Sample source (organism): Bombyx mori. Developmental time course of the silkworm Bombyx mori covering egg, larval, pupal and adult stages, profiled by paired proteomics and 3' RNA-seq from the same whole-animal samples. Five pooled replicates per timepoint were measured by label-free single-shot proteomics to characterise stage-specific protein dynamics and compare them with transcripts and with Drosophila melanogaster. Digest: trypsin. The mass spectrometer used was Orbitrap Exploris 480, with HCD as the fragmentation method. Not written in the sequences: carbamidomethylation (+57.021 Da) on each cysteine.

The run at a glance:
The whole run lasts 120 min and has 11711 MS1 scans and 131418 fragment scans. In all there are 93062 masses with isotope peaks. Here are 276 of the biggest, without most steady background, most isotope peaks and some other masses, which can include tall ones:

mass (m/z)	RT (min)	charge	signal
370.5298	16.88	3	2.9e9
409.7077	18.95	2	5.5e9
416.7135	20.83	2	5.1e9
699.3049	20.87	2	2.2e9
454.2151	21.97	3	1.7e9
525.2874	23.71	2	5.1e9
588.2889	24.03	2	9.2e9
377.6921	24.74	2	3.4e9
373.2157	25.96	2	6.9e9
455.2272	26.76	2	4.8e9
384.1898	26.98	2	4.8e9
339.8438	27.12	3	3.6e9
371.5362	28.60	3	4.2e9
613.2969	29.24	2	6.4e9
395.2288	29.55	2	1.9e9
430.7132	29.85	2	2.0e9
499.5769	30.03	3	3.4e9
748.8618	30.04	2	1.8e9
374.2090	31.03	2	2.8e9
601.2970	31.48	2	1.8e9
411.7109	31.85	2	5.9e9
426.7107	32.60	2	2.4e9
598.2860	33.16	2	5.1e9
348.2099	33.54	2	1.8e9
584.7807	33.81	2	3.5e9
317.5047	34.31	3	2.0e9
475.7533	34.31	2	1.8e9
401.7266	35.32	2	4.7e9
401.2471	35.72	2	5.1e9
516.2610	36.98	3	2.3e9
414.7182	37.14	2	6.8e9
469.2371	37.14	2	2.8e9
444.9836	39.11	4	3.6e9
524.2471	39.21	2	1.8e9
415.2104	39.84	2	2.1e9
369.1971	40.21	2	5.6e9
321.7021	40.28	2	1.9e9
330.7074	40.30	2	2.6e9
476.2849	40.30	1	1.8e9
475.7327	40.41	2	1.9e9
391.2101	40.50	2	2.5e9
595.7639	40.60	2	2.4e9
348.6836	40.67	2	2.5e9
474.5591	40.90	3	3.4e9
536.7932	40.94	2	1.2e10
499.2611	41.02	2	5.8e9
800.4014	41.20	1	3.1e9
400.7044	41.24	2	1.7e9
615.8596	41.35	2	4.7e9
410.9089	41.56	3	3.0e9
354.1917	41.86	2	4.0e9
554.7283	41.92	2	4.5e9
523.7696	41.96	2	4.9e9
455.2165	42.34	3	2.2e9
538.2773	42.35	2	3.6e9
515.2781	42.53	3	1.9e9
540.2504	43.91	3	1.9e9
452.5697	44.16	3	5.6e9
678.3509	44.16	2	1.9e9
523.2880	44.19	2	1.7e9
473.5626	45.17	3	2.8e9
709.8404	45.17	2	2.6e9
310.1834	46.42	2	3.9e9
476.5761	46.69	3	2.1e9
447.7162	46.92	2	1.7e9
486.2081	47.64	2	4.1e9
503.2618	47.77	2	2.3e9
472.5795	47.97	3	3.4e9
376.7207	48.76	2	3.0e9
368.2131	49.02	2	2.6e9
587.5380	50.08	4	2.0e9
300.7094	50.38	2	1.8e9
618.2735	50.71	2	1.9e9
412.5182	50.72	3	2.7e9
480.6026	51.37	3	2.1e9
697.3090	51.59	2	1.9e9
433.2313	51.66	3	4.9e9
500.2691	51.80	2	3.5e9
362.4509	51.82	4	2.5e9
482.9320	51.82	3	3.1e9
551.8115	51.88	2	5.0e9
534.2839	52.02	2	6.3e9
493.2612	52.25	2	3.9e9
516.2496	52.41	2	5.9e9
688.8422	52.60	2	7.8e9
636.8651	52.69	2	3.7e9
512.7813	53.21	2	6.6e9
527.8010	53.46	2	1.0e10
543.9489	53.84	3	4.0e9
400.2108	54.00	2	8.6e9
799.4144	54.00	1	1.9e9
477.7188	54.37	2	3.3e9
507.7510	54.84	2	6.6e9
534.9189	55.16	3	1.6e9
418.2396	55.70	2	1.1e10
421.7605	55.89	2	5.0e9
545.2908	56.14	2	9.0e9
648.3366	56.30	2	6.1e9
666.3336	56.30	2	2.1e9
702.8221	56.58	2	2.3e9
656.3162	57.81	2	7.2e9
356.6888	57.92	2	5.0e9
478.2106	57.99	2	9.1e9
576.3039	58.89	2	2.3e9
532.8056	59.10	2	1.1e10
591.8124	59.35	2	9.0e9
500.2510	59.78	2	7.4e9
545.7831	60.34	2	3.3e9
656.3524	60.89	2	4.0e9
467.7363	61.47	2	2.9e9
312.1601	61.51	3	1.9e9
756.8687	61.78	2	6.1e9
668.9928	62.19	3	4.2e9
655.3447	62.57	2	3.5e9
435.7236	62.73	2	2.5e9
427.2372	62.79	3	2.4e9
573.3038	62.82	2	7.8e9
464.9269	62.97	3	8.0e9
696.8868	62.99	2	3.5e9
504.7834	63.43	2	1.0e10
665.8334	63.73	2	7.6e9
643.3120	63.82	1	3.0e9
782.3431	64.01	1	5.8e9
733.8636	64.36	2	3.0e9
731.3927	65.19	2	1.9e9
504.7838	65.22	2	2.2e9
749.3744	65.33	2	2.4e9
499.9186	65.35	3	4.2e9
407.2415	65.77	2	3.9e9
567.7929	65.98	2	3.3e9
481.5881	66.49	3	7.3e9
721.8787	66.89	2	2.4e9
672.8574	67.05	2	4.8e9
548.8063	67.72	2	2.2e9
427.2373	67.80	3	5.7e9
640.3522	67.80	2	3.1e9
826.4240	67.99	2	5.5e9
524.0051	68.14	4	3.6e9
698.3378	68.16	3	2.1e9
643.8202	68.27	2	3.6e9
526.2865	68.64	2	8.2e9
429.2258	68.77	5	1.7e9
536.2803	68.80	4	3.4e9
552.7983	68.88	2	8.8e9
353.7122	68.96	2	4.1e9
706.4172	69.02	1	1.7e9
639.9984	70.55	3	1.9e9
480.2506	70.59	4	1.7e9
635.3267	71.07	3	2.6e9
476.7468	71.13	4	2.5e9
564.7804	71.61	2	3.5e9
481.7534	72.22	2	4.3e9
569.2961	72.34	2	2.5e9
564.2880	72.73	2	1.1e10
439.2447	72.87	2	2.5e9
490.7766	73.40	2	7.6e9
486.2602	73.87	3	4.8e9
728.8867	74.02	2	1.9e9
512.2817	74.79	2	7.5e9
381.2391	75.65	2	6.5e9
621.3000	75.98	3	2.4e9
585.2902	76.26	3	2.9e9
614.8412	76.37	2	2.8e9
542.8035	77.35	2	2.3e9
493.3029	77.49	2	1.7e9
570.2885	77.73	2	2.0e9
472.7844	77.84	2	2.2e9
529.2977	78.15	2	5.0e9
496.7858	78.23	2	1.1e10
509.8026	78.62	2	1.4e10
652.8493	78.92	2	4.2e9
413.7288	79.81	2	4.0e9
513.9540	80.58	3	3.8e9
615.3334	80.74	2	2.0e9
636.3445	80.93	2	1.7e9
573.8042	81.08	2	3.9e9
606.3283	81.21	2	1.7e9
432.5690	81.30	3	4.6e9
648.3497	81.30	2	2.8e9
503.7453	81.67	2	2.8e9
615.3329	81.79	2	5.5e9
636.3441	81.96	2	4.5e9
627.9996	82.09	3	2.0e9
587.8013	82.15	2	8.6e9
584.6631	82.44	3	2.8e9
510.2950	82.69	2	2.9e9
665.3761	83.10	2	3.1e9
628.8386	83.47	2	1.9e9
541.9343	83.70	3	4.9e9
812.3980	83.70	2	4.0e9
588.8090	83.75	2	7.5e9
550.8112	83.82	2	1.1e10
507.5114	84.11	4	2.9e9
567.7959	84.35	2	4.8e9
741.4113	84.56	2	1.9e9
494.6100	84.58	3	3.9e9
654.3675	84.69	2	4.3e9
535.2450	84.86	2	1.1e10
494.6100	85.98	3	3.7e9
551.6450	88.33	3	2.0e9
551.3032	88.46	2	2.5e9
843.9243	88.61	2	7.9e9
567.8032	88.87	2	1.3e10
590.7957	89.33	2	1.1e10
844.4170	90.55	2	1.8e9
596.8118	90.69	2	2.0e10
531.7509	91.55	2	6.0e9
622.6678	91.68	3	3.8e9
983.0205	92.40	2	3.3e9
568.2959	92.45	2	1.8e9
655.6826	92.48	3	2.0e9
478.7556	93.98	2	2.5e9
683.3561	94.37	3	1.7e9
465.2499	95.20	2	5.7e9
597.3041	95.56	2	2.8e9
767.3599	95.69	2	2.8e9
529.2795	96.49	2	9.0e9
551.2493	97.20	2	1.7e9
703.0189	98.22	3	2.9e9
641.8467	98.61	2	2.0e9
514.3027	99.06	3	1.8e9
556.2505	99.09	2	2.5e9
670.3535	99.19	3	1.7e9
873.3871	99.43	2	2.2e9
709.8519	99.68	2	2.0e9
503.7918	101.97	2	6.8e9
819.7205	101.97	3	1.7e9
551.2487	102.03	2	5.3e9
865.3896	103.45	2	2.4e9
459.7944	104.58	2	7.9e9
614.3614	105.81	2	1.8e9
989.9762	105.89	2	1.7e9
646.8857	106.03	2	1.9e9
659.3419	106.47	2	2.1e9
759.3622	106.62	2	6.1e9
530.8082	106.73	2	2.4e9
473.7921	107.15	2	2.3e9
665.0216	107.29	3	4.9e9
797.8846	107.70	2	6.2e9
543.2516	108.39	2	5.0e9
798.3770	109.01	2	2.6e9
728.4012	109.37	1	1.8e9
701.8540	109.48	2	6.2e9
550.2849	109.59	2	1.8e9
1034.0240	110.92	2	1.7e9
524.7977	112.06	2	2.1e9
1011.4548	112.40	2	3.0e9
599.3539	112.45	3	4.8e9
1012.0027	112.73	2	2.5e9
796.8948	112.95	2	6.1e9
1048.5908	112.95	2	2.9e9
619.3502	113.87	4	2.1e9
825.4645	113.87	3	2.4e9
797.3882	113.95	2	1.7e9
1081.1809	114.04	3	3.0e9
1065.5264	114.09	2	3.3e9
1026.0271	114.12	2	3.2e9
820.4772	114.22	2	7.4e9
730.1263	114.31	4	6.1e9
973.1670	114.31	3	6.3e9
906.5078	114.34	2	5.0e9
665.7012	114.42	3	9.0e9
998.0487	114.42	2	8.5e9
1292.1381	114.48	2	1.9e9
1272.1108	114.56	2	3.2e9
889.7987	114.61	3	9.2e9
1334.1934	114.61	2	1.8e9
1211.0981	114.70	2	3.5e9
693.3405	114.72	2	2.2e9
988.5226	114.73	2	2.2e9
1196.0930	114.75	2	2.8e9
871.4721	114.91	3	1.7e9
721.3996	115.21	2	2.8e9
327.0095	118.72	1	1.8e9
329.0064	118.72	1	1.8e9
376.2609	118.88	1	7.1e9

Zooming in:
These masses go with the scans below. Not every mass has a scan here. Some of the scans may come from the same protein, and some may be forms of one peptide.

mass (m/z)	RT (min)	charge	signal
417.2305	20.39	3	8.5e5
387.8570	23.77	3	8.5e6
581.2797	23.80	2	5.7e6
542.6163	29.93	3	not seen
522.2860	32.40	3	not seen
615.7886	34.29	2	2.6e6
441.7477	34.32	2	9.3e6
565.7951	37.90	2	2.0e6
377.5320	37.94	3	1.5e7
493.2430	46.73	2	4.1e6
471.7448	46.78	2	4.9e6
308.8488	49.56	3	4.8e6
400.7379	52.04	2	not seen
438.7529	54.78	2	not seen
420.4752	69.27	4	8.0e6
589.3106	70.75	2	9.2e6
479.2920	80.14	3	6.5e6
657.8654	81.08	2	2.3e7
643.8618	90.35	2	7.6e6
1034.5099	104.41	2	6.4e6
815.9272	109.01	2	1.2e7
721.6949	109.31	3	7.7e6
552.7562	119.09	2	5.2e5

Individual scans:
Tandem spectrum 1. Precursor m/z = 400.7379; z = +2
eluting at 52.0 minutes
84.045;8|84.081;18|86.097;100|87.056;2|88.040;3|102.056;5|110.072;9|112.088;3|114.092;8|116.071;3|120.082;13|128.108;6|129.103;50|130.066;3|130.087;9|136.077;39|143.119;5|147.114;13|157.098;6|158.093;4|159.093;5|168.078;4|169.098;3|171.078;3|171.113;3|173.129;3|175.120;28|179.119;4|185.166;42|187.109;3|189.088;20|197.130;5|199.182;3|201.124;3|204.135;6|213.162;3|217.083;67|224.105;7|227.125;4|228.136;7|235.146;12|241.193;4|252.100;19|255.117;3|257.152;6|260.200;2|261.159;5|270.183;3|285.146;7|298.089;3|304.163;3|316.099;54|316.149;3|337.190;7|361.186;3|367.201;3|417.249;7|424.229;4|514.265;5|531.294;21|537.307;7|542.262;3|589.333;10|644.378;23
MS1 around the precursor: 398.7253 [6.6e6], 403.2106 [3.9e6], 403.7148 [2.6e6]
Peptide: GVINIER
ID confidence: moderate
Protein: Cysteine and histidine-rich domain-containing protein (101745486, A0A8R1WLS4), if the peptide is right
Matched peaks: 175.120 y1 +R | 304.163 y2 +E | 417.249 y3 +I | 531.294 y4 +N | 644.378 y5 +I | 157.098 b2 +GV | 270.183 b3 +I | 158.093 y1-NH3 | 514.265 y4-NH3 | 367.201 b4-NH3 | 129.103 a2 | 84.045 imm E-H2O | 86.097 imm L/I | 87.056 imm N | 102.056 imm E | 112.088 imm R-NH3

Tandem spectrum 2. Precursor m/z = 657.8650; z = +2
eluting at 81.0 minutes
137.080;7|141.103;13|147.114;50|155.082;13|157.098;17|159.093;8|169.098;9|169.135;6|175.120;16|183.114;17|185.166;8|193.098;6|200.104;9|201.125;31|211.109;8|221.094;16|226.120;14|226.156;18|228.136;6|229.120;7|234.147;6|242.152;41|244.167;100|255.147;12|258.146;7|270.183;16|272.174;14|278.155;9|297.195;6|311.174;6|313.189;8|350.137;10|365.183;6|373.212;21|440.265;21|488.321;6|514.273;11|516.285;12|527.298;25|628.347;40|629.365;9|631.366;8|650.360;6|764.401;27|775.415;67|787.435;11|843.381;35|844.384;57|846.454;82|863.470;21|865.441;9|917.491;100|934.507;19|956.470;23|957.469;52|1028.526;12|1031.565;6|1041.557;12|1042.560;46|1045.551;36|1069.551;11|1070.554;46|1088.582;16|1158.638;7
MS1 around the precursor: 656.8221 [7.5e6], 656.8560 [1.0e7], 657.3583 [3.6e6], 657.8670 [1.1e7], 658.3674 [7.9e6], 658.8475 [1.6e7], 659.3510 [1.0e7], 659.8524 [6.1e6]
Peptide: GVLQAAFTSPAPR
ID confidence: very strong
Protein: Serine/threonine-protein phosphatase 6 regulatory subunit 3 (A0A8R2M8M3)
Matched peaks: 175.120 y1 +R | 272.174 y2 +P | 440.265 y4 +PA | 527.298 y5 +S | 628.347 y6 +T | 775.415 y7 +F | 846.454 y8 +A | 917.491 y9 +A | 1045.551 y10 +Q | 1158.638 y11 +L | 157.098 b2 +GV | 270.183 b3 +L | 255.147 y2-NH3 | 1028.526 y10-NH3 | 514.273 y10-H2O(2+) | 313.189 internal-LQA
Likely interfering peptide: EVGPAVNNFLEK (2+, m/z 658.85): 147.114 y1 | 229.120 b2 | 650.360 y5 | 764.401 y6 | 863.470 y7 | 934.507 y8 | 1031.565 y9 | 1088.582 y10

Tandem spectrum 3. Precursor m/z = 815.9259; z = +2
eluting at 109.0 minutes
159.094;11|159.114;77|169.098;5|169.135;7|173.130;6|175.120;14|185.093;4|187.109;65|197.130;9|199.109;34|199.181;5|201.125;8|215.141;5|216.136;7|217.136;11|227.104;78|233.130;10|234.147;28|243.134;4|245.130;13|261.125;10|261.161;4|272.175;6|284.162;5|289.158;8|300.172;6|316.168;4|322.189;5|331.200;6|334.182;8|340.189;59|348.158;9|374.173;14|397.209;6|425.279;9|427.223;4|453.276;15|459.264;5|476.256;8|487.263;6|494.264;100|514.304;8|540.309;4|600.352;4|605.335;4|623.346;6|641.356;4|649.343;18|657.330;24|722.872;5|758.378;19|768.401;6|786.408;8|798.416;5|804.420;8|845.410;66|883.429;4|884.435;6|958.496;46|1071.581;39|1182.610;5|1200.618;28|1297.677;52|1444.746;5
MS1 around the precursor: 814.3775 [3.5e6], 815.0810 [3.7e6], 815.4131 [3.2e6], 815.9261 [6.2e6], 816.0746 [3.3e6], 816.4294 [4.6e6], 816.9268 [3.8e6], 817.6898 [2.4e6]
Peptide: SVFPELLSTYPYSK
ID confidence: very strong
Protein: Myofilin variant A (778476, A0A8R2C704)
Matched peaks: 234.147 y2 +SK | 397.209 y3 +Y | 494.264 y4 +P | 657.330 y5 +Y | 758.378 y6 +T | 845.410 y7 +S | 958.496 y8 +L | 1071.581 y9 +L | 1200.618 y10 +E | 1297.677 y11 +P | 649.343 y11(2+) | 1444.746 y12 +F | 722.872 y12(2+) | 187.109 b2 +SV | 334.182 b3 +F | 216.136 y2-H2O | 476.256 y4-H2O | 1182.610 y10-H2O | 169.098 b2-H2O | 316.168 b3-H2O | 159.114 a2 | 173.130 internal-LS-CO | 199.109 internal-PE-CO | 201.125 internal-LS | 215.141 internal-EL-CO | 217.136 internal-FP-CO | 227.104 internal-PE | 233.130 internal-YP-CO | 243.134 internal-EL | 245.130 internal-FP | 261.125 internal-YP | 340.189 internal-PEL | 348.158 internal-PYS | 374.173 internal-FPE | 453.276 internal-PELL | 540.309 internal-PELLS | 641.356 internal-PELLST

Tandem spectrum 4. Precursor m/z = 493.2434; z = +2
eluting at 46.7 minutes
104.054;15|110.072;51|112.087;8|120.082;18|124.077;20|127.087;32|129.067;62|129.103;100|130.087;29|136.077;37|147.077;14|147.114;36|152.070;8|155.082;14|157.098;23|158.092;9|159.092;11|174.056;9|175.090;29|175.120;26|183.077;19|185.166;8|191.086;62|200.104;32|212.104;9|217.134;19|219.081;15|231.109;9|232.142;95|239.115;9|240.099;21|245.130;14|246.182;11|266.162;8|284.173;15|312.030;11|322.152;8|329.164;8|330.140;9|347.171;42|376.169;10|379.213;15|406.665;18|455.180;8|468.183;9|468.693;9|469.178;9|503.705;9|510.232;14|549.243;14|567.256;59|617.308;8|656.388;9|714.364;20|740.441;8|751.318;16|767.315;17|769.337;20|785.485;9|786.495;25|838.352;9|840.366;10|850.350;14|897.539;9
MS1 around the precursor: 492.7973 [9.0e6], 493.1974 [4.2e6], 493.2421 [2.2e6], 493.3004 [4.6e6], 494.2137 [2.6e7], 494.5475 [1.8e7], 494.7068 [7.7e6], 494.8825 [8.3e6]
Peptide: GVDPFDAHK
ID confidence: very strong
Protein: Myofilin variant A (778476, A0A8R2C704)
Matched peaks: 147.114 y1 +K | 284.173 y2 +H | 617.308 y5 +FDA | 714.364 y6 +P | 157.098 b2 +GV | 130.087 y1-NH3 | 266.162 y2-H2O | 129.103 a2 | 110.072 imm H | 120.082 imm F

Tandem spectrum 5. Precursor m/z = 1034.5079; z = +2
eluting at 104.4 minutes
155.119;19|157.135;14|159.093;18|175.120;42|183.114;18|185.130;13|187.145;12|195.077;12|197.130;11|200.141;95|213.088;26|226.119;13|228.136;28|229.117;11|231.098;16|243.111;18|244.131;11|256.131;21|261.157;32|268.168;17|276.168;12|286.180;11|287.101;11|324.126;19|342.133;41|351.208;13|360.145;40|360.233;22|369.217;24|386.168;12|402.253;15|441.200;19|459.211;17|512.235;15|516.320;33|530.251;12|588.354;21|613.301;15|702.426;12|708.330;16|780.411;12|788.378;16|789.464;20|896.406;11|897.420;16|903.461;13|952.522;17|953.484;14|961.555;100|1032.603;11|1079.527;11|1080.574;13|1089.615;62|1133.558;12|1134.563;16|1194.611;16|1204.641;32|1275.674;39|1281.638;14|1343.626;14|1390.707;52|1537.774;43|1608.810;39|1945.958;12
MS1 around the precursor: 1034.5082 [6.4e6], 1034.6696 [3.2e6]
Peptide: ETEVAFDADGAPLYSVGGLR isolated at M+1
ID confidence: very strong
Protein: Myofilin variant A (778476, A0A8R2C704)
Matched peaks: 175.120 y1 +R | 402.253 y4 +GGL | 588.354 y6 +SV | 961.555 y9 +PLY | 1032.603 y10 +A | 1089.615 y11 +G | 1204.641 y12 +D | 1275.674 y13 +A | 1390.707 y14 +D | 1537.774 y15 +F | 1608.810 y16 +A | 231.098 b2 +ET | 360.145 b3 +E | 459.211 b4 +V | 530.251 b5 +A | 213.088 b2-H2O | 342.133 b3-H2O | 441.200 b4-H2O | 512.235 b5-H2O | 226.119 internal-GAP | 228.136 internal-GGL | 244.131 internal-SVG

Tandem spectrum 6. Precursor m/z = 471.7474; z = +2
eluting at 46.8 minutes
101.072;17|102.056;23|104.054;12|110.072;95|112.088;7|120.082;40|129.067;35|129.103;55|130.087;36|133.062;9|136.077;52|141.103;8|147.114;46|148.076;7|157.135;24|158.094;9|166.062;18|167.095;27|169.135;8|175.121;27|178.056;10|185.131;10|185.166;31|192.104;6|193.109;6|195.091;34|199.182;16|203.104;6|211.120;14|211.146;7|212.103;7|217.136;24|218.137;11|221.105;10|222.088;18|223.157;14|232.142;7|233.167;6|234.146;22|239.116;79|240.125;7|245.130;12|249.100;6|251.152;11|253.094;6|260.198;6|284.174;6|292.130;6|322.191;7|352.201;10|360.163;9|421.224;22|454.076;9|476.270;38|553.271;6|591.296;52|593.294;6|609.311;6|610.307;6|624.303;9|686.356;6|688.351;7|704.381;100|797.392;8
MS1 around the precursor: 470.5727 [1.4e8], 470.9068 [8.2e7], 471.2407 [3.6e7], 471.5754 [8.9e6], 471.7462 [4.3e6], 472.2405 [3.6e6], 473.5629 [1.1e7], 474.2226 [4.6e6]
Peptide: THLDMIGR
ID confidence: very strong
Protein: Myofilin variant A (778476, A0A8R2C704)
Matched peaks: 175.121 y1 +R | 232.142 y2 +G | 476.270 y4 +MI | 591.296 y5 +D | 704.381 y6 +L | 421.224 y7(2+) +H | 239.116 b2 +TH | 352.201 b3 +L | 158.094 y1-NH3 | 221.105 b2-H2O | 211.120 a2 | 360.163 internal-LDM | 104.054 imm M | 110.072 imm H | 112.088 imm R-NH3

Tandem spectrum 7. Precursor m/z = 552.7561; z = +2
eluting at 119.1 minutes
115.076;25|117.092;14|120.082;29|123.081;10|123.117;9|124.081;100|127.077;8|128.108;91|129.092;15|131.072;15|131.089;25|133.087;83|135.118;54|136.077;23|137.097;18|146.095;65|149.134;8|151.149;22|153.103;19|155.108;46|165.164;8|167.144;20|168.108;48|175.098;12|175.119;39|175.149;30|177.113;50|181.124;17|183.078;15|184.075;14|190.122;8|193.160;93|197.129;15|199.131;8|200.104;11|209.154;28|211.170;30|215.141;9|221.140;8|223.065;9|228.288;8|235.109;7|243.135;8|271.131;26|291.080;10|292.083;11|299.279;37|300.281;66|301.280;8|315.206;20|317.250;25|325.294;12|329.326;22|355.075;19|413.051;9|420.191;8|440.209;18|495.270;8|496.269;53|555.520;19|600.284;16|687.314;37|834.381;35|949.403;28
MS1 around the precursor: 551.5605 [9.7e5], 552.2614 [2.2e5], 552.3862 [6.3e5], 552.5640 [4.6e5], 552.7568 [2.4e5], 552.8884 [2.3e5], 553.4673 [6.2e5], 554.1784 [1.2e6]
Peptide: unknown

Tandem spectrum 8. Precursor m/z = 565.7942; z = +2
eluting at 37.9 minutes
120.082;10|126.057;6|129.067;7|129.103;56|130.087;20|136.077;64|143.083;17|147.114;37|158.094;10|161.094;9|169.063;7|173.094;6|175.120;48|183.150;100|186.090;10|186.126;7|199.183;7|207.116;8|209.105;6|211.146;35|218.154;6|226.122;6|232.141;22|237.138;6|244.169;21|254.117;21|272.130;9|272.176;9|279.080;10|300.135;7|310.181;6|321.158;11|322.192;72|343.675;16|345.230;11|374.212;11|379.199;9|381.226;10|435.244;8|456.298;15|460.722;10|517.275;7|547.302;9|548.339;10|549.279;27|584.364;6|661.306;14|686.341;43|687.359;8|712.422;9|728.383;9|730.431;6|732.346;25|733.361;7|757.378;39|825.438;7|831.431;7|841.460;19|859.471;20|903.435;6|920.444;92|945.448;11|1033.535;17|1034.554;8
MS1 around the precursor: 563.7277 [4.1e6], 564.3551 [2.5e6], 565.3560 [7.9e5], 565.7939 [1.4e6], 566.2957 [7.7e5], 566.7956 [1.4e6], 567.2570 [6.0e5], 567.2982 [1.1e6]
Peptide: PIYAHNYPR
ID confidence: very strong
Protein: Myofilin variant A (778476, A0A8R2C704)
Matched peaks: 175.120 y1 +R | 272.176 y2 +P | 435.244 y3 +Y | 549.279 y4 +N | 686.341 y5 +H | 343.675 y5(2+) | 757.378 y6 +A | 379.199 y6(2+) | 920.444 y7 +Y | 460.722 y7(2+) | 1033.535 y8 +I | 517.275 y8(2+) | 211.146 b2 +PI | 374.212 b3 +Y | 158.094 y1-NH3 | 183.150 a2 | 209.105 internal-AH | 136.077 imm Y

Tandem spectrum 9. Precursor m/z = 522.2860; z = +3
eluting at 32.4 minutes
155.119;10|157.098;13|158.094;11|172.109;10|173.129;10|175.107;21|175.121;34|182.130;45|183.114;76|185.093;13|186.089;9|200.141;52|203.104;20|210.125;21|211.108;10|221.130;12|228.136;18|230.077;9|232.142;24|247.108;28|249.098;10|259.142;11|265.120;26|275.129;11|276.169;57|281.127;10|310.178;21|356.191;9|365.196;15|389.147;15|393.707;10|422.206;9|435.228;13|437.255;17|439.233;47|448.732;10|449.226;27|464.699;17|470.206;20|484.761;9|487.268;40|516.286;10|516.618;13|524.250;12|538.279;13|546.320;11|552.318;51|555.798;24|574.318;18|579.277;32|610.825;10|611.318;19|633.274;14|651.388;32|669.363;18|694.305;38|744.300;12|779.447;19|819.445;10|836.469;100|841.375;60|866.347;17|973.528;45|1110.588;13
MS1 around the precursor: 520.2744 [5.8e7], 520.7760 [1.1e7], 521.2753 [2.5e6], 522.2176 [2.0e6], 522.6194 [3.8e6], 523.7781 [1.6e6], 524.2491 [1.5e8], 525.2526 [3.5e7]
Peptide: QVVQHHGQVIYTR
ID confidence: very strong
Protein: 40S ribosomal protein S25 (RpS25, Q5UAL8)
Matched peaks: 175.121 y1 +R | 276.169 y2 +T | 439.233 y3 +Y | 552.318 y4 +I | 651.388 y5 +V | 779.447 y6 +Q | 836.469 y7 +G | 973.528 y8 +H | 487.268 y8(2+) | 1110.588 y9 +H | 555.798 y9(2+) | 669.363 y11(2+) +VQ | 228.136 b2 +QV | 365.196 b6(2+) | 393.707 b7(2+) +G | 158.094 y1-NH3 | 259.142 y2-NH3 | 422.206 y3-NH3 | 819.445 y7-NH3 | 610.825 y10-H2O(2+) | 611.318 y10-NH3(2+) | 210.125 b2-H2O | 211.108 b2-NH3 | 310.178 b3-NH3 | 437.255 b4-H2O | 574.318 b5-H2O | 356.191 b6-H2O(2+) | 448.732 b8-H2O(2+) | 449.226 b8-NH3(2+) | 200.141 a2 | 516.286 p-H2O(3+) | 186.089 internal-GQ | 247.108 internal-YT-H2O | 265.120 internal-YT | 275.129 internal-HH | 516.618 p-H2O(3+)+i

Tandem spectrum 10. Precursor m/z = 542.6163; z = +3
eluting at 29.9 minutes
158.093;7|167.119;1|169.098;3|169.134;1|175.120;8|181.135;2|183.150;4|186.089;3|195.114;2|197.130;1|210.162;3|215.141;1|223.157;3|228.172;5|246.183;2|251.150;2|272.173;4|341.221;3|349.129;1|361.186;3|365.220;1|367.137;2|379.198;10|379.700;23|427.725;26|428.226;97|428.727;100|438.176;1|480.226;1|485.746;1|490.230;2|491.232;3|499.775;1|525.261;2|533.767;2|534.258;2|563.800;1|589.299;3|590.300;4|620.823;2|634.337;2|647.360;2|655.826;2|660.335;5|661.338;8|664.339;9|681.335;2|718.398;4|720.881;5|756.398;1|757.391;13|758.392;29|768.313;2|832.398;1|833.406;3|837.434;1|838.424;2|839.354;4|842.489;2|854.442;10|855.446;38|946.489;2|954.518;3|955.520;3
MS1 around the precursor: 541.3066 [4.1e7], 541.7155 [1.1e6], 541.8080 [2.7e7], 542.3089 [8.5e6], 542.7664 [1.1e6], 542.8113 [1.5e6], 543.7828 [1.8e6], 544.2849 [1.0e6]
Peptide: NALSNQAHRPQYAR
ID confidence: strong
Protein: Serine/threonine-protein phosphatase 6 regulatory subunit 3 (A0A8R2M8M3)
Matched peaks: 175.120 y1 +R | 634.337 y5 | 499.775 y8(2+) +AHR | 563.800 y9(2+) +Q | 620.823 y10(2+) +N | 664.339 y11(2+) +S | 720.881 y12(2+) +L | 756.398 y13(2+) +A | 186.089 b2 +NA | 655.826 y11-NH3(2+) | 681.335 b7-H2O | 158.093 a2
Likely interfering peptide: KVPPAVEGER (2+, m/z 541.31): 228.172 b2 | 361.186 y3 | 490.230 y4 | 589.299 y5 | 660.335 y6 | 757.391 y7 | 854.442 y8

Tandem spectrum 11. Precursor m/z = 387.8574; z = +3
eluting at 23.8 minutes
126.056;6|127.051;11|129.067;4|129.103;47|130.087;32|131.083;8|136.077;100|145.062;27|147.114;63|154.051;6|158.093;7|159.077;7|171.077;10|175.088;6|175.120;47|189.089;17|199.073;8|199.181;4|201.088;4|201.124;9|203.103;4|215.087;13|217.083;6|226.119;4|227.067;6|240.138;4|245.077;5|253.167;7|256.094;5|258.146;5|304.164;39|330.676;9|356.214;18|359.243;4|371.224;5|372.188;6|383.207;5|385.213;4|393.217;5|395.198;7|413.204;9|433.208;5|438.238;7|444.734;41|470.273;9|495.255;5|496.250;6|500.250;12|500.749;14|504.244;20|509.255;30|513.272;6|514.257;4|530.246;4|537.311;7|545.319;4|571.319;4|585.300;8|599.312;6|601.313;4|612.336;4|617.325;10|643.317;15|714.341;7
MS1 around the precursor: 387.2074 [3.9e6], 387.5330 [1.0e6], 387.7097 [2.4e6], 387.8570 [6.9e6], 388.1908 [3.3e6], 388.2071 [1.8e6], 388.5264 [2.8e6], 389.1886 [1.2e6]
Peptide: GSEDIRAEER
ID confidence: very strong
Protein: Myofilin variant A (778476, A0A8R2C704)
Matched peaks: 175.120 y1 +R | 304.164 y2 +E | 433.208 y3 +E | 504.244 y4 +A | 330.676 y5(2+) +R | 444.734 y7(2+) +DI | 509.255 y8(2+) +E | 145.062 b2 +GS | 158.093 y1-NH3 | 643.317 y5-NH3 | 500.250 y8-H2O(2+) | 127.051 b2-H2O | 256.094 b3-H2O | 470.273 internal-IRAE | 500.749 y8-H2O(2+)+i

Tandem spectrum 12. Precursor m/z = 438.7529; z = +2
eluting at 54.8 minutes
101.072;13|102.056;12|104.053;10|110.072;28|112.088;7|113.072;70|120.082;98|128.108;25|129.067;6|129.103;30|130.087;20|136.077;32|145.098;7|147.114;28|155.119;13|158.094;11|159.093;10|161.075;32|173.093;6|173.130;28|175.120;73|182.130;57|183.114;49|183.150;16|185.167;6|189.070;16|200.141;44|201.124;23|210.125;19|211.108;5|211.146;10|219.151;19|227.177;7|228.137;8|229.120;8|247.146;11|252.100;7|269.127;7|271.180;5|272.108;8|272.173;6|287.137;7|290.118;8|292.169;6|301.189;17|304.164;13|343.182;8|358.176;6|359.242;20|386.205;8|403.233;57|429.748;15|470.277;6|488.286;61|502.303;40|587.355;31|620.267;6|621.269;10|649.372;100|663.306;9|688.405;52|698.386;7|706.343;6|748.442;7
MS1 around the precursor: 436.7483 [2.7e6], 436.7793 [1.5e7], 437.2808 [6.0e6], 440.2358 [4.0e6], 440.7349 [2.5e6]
Peptide: QVFVVER
ID confidence: very strong
Protein: TraB domain-containing protein (A0A8R2C946)
Matched peaks: 175.120 y1 +R | 304.164 y2 +E | 403.233 y3 +V | 502.303 y4 +V | 649.372 y5 +F | 748.442 y6 +V | 228.137 b2 +QV | 158.094 y1-NH3 | 287.137 y2-NH3 | 386.205 y3-NH3 | 210.125 b2-H2O | 211.108 b2-NH3 | 358.176 b3-NH3 | 101.072 a1 | 200.141 a2 | 429.748 p-H2O(2+) | 102.056 imm E | 112.088 imm R-NH3 | 120.082 imm F

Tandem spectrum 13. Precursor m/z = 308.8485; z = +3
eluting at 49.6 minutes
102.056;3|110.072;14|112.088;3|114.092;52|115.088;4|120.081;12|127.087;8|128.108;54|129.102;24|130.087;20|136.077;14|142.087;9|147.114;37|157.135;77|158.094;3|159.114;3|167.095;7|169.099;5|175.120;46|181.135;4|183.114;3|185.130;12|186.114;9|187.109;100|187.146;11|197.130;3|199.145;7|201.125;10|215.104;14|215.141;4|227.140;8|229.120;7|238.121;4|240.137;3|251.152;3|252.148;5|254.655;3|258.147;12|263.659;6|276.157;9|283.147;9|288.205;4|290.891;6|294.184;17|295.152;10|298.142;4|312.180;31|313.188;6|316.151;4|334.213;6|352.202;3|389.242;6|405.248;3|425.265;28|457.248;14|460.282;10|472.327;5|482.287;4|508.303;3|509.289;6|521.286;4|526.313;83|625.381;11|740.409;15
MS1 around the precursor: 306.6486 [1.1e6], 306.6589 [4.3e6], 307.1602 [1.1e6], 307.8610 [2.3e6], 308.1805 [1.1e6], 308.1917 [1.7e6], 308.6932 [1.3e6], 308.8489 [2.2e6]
Peptide: AIDVTLHR
ID confidence: very strong
Protein: TraB domain-containing protein (A0A8R2C946)
Matched peaks: 175.120 y1 +R | 312.180 y2 +H | 425.265 y3 +L | 526.313 y4 +T | 263.659 y4(2+) | 625.381 y5 +V | 740.409 y6 +D | 185.130 b2 +AI | 158.094 y1-NH3 | 295.152 y2-NH3 | 508.303 y4-H2O | 509.289 y4-NH3 | 254.655 y4-H2O(2+) | 157.135 a2 | 298.142 internal-DVT-H2O | 316.151 internal-DVT | 352.202 internal-TLH | 110.072 imm H | 112.088 imm R-NH3

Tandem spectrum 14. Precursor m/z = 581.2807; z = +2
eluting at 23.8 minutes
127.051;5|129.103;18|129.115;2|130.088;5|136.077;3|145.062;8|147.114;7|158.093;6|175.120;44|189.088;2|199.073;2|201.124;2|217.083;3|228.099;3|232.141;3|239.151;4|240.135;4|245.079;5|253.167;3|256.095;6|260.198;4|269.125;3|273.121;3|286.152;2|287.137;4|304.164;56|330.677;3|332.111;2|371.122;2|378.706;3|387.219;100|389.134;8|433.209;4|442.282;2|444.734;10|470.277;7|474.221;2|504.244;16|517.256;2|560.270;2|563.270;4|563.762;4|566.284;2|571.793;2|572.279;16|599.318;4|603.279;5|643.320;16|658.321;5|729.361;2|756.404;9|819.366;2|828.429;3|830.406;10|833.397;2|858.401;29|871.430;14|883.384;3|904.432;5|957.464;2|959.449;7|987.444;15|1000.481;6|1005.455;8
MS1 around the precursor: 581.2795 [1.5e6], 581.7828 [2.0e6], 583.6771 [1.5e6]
The same neutral mass as scan 11, at another charge and at about the same time. Shared peaks include scan 11's b2, y1, y2, y3, y4, y5(2+) and y7(2+).
Peptide: GSEDIRAEER
ID confidence: very strong
Protein: Myofilin variant A (778476, A0A8R2C704)
Matched peaks: 175.120 y1 +R | 304.164 y2 +E | 433.209 y3 +E | 504.244 y4 +A | 330.677 y5(2+) +R | 387.219 y6(2+) +I | 444.734 y7(2+) +D | 145.062 b2 +GS | 389.134 b4 +ED | 658.321 b6 +IR | 729.361 b7 +A | 858.401 b8 +E | 987.444 b9 +E | 158.093 y1-NH3 | 286.152 y2-H2O | 287.137 y2-NH3 | 643.320 y5-NH3 | 756.404 y6-NH3 | 378.706 y6-NH3(2+) | 871.430 y7-NH3 | 1000.481 y8-NH3 | 127.051 b2-H2O | 256.095 b3-H2O | 371.122 b4-H2O | 830.406 a8 | 959.449 a9 | 572.279 p-H2O(2+) | 189.088 internal-SE-CO | 199.073 internal-SE-H2O | 217.083 internal-SE | 245.079 internal-ED | 332.111 internal-SED | 470.277 internal-IRAE | 129.115 imm R

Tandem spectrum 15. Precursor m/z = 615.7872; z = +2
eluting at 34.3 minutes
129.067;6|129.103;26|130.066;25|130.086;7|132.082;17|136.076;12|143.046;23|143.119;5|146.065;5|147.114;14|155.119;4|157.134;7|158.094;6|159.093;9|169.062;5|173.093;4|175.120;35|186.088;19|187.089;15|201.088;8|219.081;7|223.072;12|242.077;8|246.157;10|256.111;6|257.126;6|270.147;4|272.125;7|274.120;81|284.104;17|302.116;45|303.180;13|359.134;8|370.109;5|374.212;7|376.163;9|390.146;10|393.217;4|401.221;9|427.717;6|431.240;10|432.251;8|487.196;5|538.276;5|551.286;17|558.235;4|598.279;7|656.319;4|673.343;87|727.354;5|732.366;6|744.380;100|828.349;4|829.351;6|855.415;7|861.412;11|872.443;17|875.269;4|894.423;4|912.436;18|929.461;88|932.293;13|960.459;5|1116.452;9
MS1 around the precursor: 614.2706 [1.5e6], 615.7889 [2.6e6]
Peptide: DWGQAGGQQGAR
ID confidence: very strong
Protein: Serine/threonine-protein phosphatase 6 regulatory subunit 3 (A0A8R2M8M3)
Matched peaks: 175.120 y1 +R | 246.157 y2 +A | 303.180 y3 +G | 431.240 y4 +Q | 673.343 y7 +GGQ | 744.380 y8 +A | 872.443 y9 +Q | 929.461 y10 +G | 302.116 b2 +DW | 359.134 b3 +G | 487.196 b4 +Q | 558.235 b5 +A | 158.094 y1-NH3 | 656.319 y7-NH3 | 727.354 y8-NH3 | 855.415 y9-NH3 | 912.436 y10-NH3 | 284.104 b2-H2O | 274.120 a2 | 129.067 internal-AG | 186.088 internal-GQ | 257.126 internal-QQ | 159.093 imm W

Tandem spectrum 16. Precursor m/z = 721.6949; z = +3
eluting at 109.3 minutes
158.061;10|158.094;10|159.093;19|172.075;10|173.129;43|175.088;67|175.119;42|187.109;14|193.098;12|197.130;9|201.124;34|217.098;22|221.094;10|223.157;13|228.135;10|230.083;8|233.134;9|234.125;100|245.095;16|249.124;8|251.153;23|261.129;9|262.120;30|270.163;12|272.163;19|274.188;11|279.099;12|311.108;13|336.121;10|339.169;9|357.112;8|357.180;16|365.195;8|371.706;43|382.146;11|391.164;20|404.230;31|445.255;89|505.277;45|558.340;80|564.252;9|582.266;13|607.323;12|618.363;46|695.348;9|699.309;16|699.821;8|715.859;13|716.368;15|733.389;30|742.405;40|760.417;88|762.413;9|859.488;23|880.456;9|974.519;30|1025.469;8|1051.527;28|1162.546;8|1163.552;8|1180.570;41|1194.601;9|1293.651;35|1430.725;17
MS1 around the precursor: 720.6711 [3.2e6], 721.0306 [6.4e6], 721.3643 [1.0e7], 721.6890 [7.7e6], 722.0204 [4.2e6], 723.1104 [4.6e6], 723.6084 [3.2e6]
Peptide: unknown

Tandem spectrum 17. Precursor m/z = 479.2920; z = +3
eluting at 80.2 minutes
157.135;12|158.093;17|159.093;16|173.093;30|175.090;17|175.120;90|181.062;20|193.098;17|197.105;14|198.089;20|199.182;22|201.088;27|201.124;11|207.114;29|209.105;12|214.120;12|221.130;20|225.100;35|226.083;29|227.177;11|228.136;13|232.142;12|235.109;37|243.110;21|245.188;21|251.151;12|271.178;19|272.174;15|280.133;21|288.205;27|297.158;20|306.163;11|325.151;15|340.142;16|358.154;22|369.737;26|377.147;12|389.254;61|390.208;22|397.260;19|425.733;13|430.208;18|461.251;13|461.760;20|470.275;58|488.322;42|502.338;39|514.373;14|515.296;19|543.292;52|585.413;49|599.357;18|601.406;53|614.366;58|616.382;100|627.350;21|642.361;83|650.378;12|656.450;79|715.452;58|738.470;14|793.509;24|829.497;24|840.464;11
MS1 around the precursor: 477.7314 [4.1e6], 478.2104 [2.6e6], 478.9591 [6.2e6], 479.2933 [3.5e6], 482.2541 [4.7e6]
Peptide: RDSALVHAALLLR isolated at M+1
ID confidence: very strong
Protein: Serine/threonine-protein phosphatase 6 regulatory subunit 3 (A0A8R2M8M3)
Matched peaks: 175.120 y1 +R | 288.205 y2 +L | 514.373 y4 +LL | 585.413 y5 +A | 656.450 y6 +A | 793.509 y7 +H | 397.260 y7(2+) | 430.208 b4 | 543.292 b5 +L | 642.361 b6 +V | 425.733 b8(2+) +HA | 461.251 b9(2+) +A | 158.093 y1-NH3 | 271.178 y2-NH3 | 515.296 a5 | 614.366 a6

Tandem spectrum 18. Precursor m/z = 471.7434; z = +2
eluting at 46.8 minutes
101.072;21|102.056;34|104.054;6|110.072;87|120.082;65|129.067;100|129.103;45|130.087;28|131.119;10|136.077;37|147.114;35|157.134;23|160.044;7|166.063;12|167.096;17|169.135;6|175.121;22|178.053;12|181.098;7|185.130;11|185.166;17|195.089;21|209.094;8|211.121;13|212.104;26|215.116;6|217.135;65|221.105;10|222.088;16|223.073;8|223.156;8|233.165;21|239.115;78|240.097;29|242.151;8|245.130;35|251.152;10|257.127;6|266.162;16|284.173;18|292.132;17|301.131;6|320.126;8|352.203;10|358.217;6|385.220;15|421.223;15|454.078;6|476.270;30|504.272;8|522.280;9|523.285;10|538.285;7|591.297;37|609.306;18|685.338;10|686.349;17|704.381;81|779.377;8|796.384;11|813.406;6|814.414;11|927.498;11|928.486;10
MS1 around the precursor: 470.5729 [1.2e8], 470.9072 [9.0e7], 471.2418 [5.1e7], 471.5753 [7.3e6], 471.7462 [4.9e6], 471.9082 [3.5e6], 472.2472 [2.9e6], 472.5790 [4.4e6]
Same precursor as scan 6 and at about the same time. Recurring here: scan 6's b2, b3, y1, y4, y5, y6 and y7(2+).
Peptide: THLDMIGR
ID confidence: strong
Protein: Myofilin variant A (778476, A0A8R2C704)
Matched peaks: 175.121 y1 +R | 476.270 y4 +MIG | 591.297 y5 +D | 704.381 y6 +L | 421.223 y7(2+) +H | 239.115 b2 +TH | 352.203 b3 +L | 215.116 y2-NH3 | 221.105 b2-H2O | 211.121 a2 | 104.054 imm M | 110.072 imm H

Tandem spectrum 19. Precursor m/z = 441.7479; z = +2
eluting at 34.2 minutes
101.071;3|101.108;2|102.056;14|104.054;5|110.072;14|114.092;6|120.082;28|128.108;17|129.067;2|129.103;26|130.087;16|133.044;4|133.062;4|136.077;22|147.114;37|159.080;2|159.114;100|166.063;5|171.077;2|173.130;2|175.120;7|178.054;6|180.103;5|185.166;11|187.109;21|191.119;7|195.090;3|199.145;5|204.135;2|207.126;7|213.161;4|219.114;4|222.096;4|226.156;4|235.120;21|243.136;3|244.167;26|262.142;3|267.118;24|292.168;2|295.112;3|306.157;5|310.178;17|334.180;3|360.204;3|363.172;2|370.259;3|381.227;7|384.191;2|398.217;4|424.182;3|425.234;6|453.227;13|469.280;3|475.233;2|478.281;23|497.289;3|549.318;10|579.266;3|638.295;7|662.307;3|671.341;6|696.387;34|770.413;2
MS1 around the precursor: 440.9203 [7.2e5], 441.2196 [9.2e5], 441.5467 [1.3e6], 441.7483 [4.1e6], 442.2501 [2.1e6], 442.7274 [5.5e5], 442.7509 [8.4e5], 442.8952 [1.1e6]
Peptide: unassigned

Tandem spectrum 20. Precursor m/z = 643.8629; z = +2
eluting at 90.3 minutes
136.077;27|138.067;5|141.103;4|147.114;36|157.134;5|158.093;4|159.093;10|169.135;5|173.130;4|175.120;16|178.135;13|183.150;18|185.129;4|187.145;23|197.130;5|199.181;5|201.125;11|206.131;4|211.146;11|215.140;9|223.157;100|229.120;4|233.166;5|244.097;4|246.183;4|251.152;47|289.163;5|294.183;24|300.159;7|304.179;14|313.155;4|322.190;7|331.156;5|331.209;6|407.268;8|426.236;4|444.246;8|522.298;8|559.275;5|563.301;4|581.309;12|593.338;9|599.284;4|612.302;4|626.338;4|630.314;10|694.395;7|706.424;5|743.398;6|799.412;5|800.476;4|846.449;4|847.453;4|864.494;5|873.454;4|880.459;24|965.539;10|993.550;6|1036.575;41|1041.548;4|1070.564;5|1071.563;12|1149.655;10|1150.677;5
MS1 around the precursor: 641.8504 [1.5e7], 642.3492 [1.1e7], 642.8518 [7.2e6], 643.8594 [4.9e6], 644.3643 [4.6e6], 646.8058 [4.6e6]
Peptide: HIATSAIADIFK
ID confidence: very strong
Protein: Serine/threonine-protein phosphatase 6 regulatory subunit 3 (A0A8R2M8M3)
Matched peaks: 147.114 y1 +K | 294.183 y2 +F | 407.268 y3 +I | 522.298 y4 +D | 593.338 y5 +A | 706.424 y6 +I | 864.494 y8 +SA | 965.539 y9 +T | 1036.575 y10 +A | 1149.655 y11 +I | 251.152 b2 +HI | 322.190 b3 +A | 581.309 b6 +TSA | 694.395 b7 +I | 880.459 b9 +AD | 993.550 b10 +I | 304.179 b3-H2O | 563.301 b6-H2O | 223.157 a2 | 157.134 internal-IA-CO | 185.129 internal-IA | 201.125 internal-DI-CO | 229.120 internal-DI | 300.159 internal-IAD

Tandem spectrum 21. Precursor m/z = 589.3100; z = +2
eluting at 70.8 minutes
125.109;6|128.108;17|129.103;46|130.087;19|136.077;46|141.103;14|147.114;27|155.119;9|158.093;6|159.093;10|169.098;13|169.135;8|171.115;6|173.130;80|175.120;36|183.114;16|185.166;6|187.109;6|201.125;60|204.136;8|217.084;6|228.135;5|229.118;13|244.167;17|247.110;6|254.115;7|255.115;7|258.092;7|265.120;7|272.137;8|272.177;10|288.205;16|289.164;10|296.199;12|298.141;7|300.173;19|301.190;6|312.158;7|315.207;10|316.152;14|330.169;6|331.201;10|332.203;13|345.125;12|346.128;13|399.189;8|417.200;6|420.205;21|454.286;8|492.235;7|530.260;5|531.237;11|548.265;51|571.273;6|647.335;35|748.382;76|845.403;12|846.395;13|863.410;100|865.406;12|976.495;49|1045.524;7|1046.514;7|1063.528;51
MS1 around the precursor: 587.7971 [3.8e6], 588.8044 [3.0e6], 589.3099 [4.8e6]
Peptide: LSLDTVQMNR isolated at M+1
ID confidence: very strong
Protein: Serine/threonine-protein phosphatase 6 regulatory subunit 3 (A0A8R2M8M3)
Matched peaks: 175.120 y1 +R | 289.164 y2 +N | 420.205 y3 +M | 548.265 y4 +Q | 647.335 y5 +V | 748.382 y6 +T | 863.410 y7 +D | 976.495 y8 +L | 1063.528 y9 +S | 201.125 b2 +LS | 158.093 y1-NH3 | 272.137 y2-NH3 | 531.237 y4-NH3 | 845.403 y7-H2O | 1045.524 y9-H2O | 183.114 b2-H2O | 296.199 b3-H2O | 173.130 a2 | 217.084 internal-DT | 228.135 internal-VQ | 229.118 internal-LD | 298.141 internal-SLD-H2O | 312.158 internal-LDT-H2O | 316.152 internal-SLD | 330.169 internal-LDT | 417.200 internal-SLDT

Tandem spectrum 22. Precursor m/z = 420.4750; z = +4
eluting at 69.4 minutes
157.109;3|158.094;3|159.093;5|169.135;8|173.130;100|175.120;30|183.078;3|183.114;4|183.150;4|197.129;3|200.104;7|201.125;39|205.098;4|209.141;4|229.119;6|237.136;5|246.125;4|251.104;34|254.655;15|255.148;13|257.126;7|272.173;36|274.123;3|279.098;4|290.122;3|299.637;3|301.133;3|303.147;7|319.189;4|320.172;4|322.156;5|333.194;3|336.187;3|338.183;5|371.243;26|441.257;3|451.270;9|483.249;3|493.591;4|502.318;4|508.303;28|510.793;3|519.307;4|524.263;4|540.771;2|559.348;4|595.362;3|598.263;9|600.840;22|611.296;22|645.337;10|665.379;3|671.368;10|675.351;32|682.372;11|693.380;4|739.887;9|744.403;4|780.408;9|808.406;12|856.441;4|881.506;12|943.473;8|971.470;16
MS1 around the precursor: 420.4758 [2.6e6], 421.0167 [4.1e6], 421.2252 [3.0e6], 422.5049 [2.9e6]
Peptide: SLDYYRPIYHVPR
ID confidence: very strong
Protein: Myofilin variant A (778476, A0A8R2C704)
Matched peaks: 175.120 y1 +R | 272.173 y2 +P | 371.243 y3 +V | 508.303 y4 +H | 254.655 y4(2+) | 671.368 y5 +Y | 336.187 y5(2+) | 881.506 y7 +PI | 441.257 y7(2+) | 519.307 y8(2+) +R | 600.840 y9(2+) +Y | 682.372 y10(2+) +Y | 739.887 y11(2+) +D | 493.591 y11(3+) | 201.125 b2 +SL | 157.109 y1-H2O | 158.094 y1-NH3 | 255.148 y2-NH3 | 510.793 y8-NH3(2+) | 183.114 b2-H2O | 173.130 a2 | 169.135 internal-VP-CO | 197.129 internal-VP | 209.141 internal-HV-CO | 229.119 internal-LD | 237.136 internal-HV | 251.104 internal-DY-CO | 279.098 internal-DY | 301.133 internal-YH | 320.172 internal-YR | 598.263 internal-DYYR

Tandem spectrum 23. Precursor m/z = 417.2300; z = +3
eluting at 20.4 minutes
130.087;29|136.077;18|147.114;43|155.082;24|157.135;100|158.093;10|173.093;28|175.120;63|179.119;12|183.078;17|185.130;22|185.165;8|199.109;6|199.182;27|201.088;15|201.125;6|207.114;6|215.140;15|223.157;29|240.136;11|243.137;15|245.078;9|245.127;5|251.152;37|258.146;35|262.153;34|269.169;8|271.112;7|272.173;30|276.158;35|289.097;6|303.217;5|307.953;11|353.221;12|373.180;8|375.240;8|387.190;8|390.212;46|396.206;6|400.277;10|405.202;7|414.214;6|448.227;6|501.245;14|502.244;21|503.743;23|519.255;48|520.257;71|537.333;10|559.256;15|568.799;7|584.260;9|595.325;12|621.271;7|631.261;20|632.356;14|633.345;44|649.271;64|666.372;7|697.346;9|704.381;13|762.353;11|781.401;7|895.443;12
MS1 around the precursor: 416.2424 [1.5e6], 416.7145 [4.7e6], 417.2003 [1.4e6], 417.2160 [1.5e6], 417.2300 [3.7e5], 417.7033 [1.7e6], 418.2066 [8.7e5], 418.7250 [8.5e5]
Peptide: LLQNDEHKPR
ID confidence: very strong
Protein: TraB domain-containing protein (A0A8R2C946)
Matched peaks: 175.120 y1 +R | 272.173 y2 +P | 537.333 y4 +HK | 269.169 y4(2+) | 666.372 y5 +E | 781.401 y6 +D | 895.443 y7 +N | 448.227 y7(2+) | 568.799 y9(2+) +LQ | 158.093 y1-NH3 | 503.743 y8-NH3(2+) | 199.182 a2

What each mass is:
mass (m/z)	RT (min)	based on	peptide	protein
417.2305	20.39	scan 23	LLQNDEHKPR	TraB domain-containing protein (A0A8R2C946)
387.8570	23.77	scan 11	GSEDIRAEER	Myofilin variant A (A0A8R2C704)
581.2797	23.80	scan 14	GSEDIRAEER	Myofilin variant A (A0A8R2C704)
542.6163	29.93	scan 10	NALSNQAHRPQYAR	Serine/threonine-protein phosphatase 6 regulatory subunit 3 (A0A8R2M8M3)
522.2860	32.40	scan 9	QVVQHHGQVIYTR	RpS25
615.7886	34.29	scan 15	DWGQAGGQQGAR	Serine/threonine-protein phosphatase 6 regulatory subunit 3 (A0A8R2M8M3)
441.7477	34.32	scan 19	unknown	-
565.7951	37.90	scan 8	PIYAHNYPR	Myofilin variant A (A0A8R2C704)
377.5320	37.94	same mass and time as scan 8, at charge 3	PIYAHNYPR	Myofilin variant A (A0A8R2C704)
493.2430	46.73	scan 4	GVDPFDAHK	Myofilin variant A (A0A8R2C704)
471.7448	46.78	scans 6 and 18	THLDMIGR	Myofilin variant A (A0A8R2C704)
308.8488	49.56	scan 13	AIDVTLHR	TraB domain-containing protein (A0A8R2C946)
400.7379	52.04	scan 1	GVINIER (uncertain)	Cysteine and histidine-rich domain-containing protein (A0A8R1WLS4), if the peptide is right
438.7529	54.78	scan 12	QVFVVER	TraB domain-containing protein (A0A8R2C946)
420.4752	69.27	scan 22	SLDYYRPIYHVPR	Myofilin variant A (A0A8R2C704)
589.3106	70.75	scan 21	LSLDTVQMNR isolated at M+1	Serine/threonine-protein phosphatase 6 regulatory subunit 3 (A0A8R2M8M3)
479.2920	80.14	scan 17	RDSALVHAALLLR isolated at M+1	Serine/threonine-protein phosphatase 6 regulatory subunit 3 (A0A8R2M8M3)
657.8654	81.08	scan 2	GVLQAAFTSPAPR	Serine/threonine-protein phosphatase 6 regulatory subunit 3 (A0A8R2M8M3)
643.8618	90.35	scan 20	HIATSAIADIFK	Serine/threonine-protein phosphatase 6 regulatory subunit 3 (A0A8R2M8M3)
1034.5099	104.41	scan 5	ETEVAFDADGAPLYSVGGLR isolated at M+1	Myofilin variant A (A0A8R2C704)
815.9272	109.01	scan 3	SVFPELLSTYPYSK	Myofilin variant A (A0A8R2C704)
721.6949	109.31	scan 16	unknown	-
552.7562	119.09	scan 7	unknown	-

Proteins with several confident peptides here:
- Scans 2, 10, 15, 17, 20 and 21: 6 peptides of Serine/threonine-protein phosphatase 6 regulatory subunit 3 (A0A8R2M8M3). These scans cover residues 96-105, 167-178, 348-373, 421-432 and 495-508 of its 842 residues.
- Scans 3, 4, 5, 6, 8, 11, 14, 18 and 22: 7 peptides of Myofilin variant A (778476, A0A8R2C704). These scans cover residues 4-11, 31-40, 47-60, 94-115, 120-128 and 237-256 of its 345 residues.
- Scans 12, 13 and 23: 3 peptides of TraB domain-containing protein (A0A8R2C946). These scans cover residues 7-16, 240-247 and 301-307 of its 395 residues.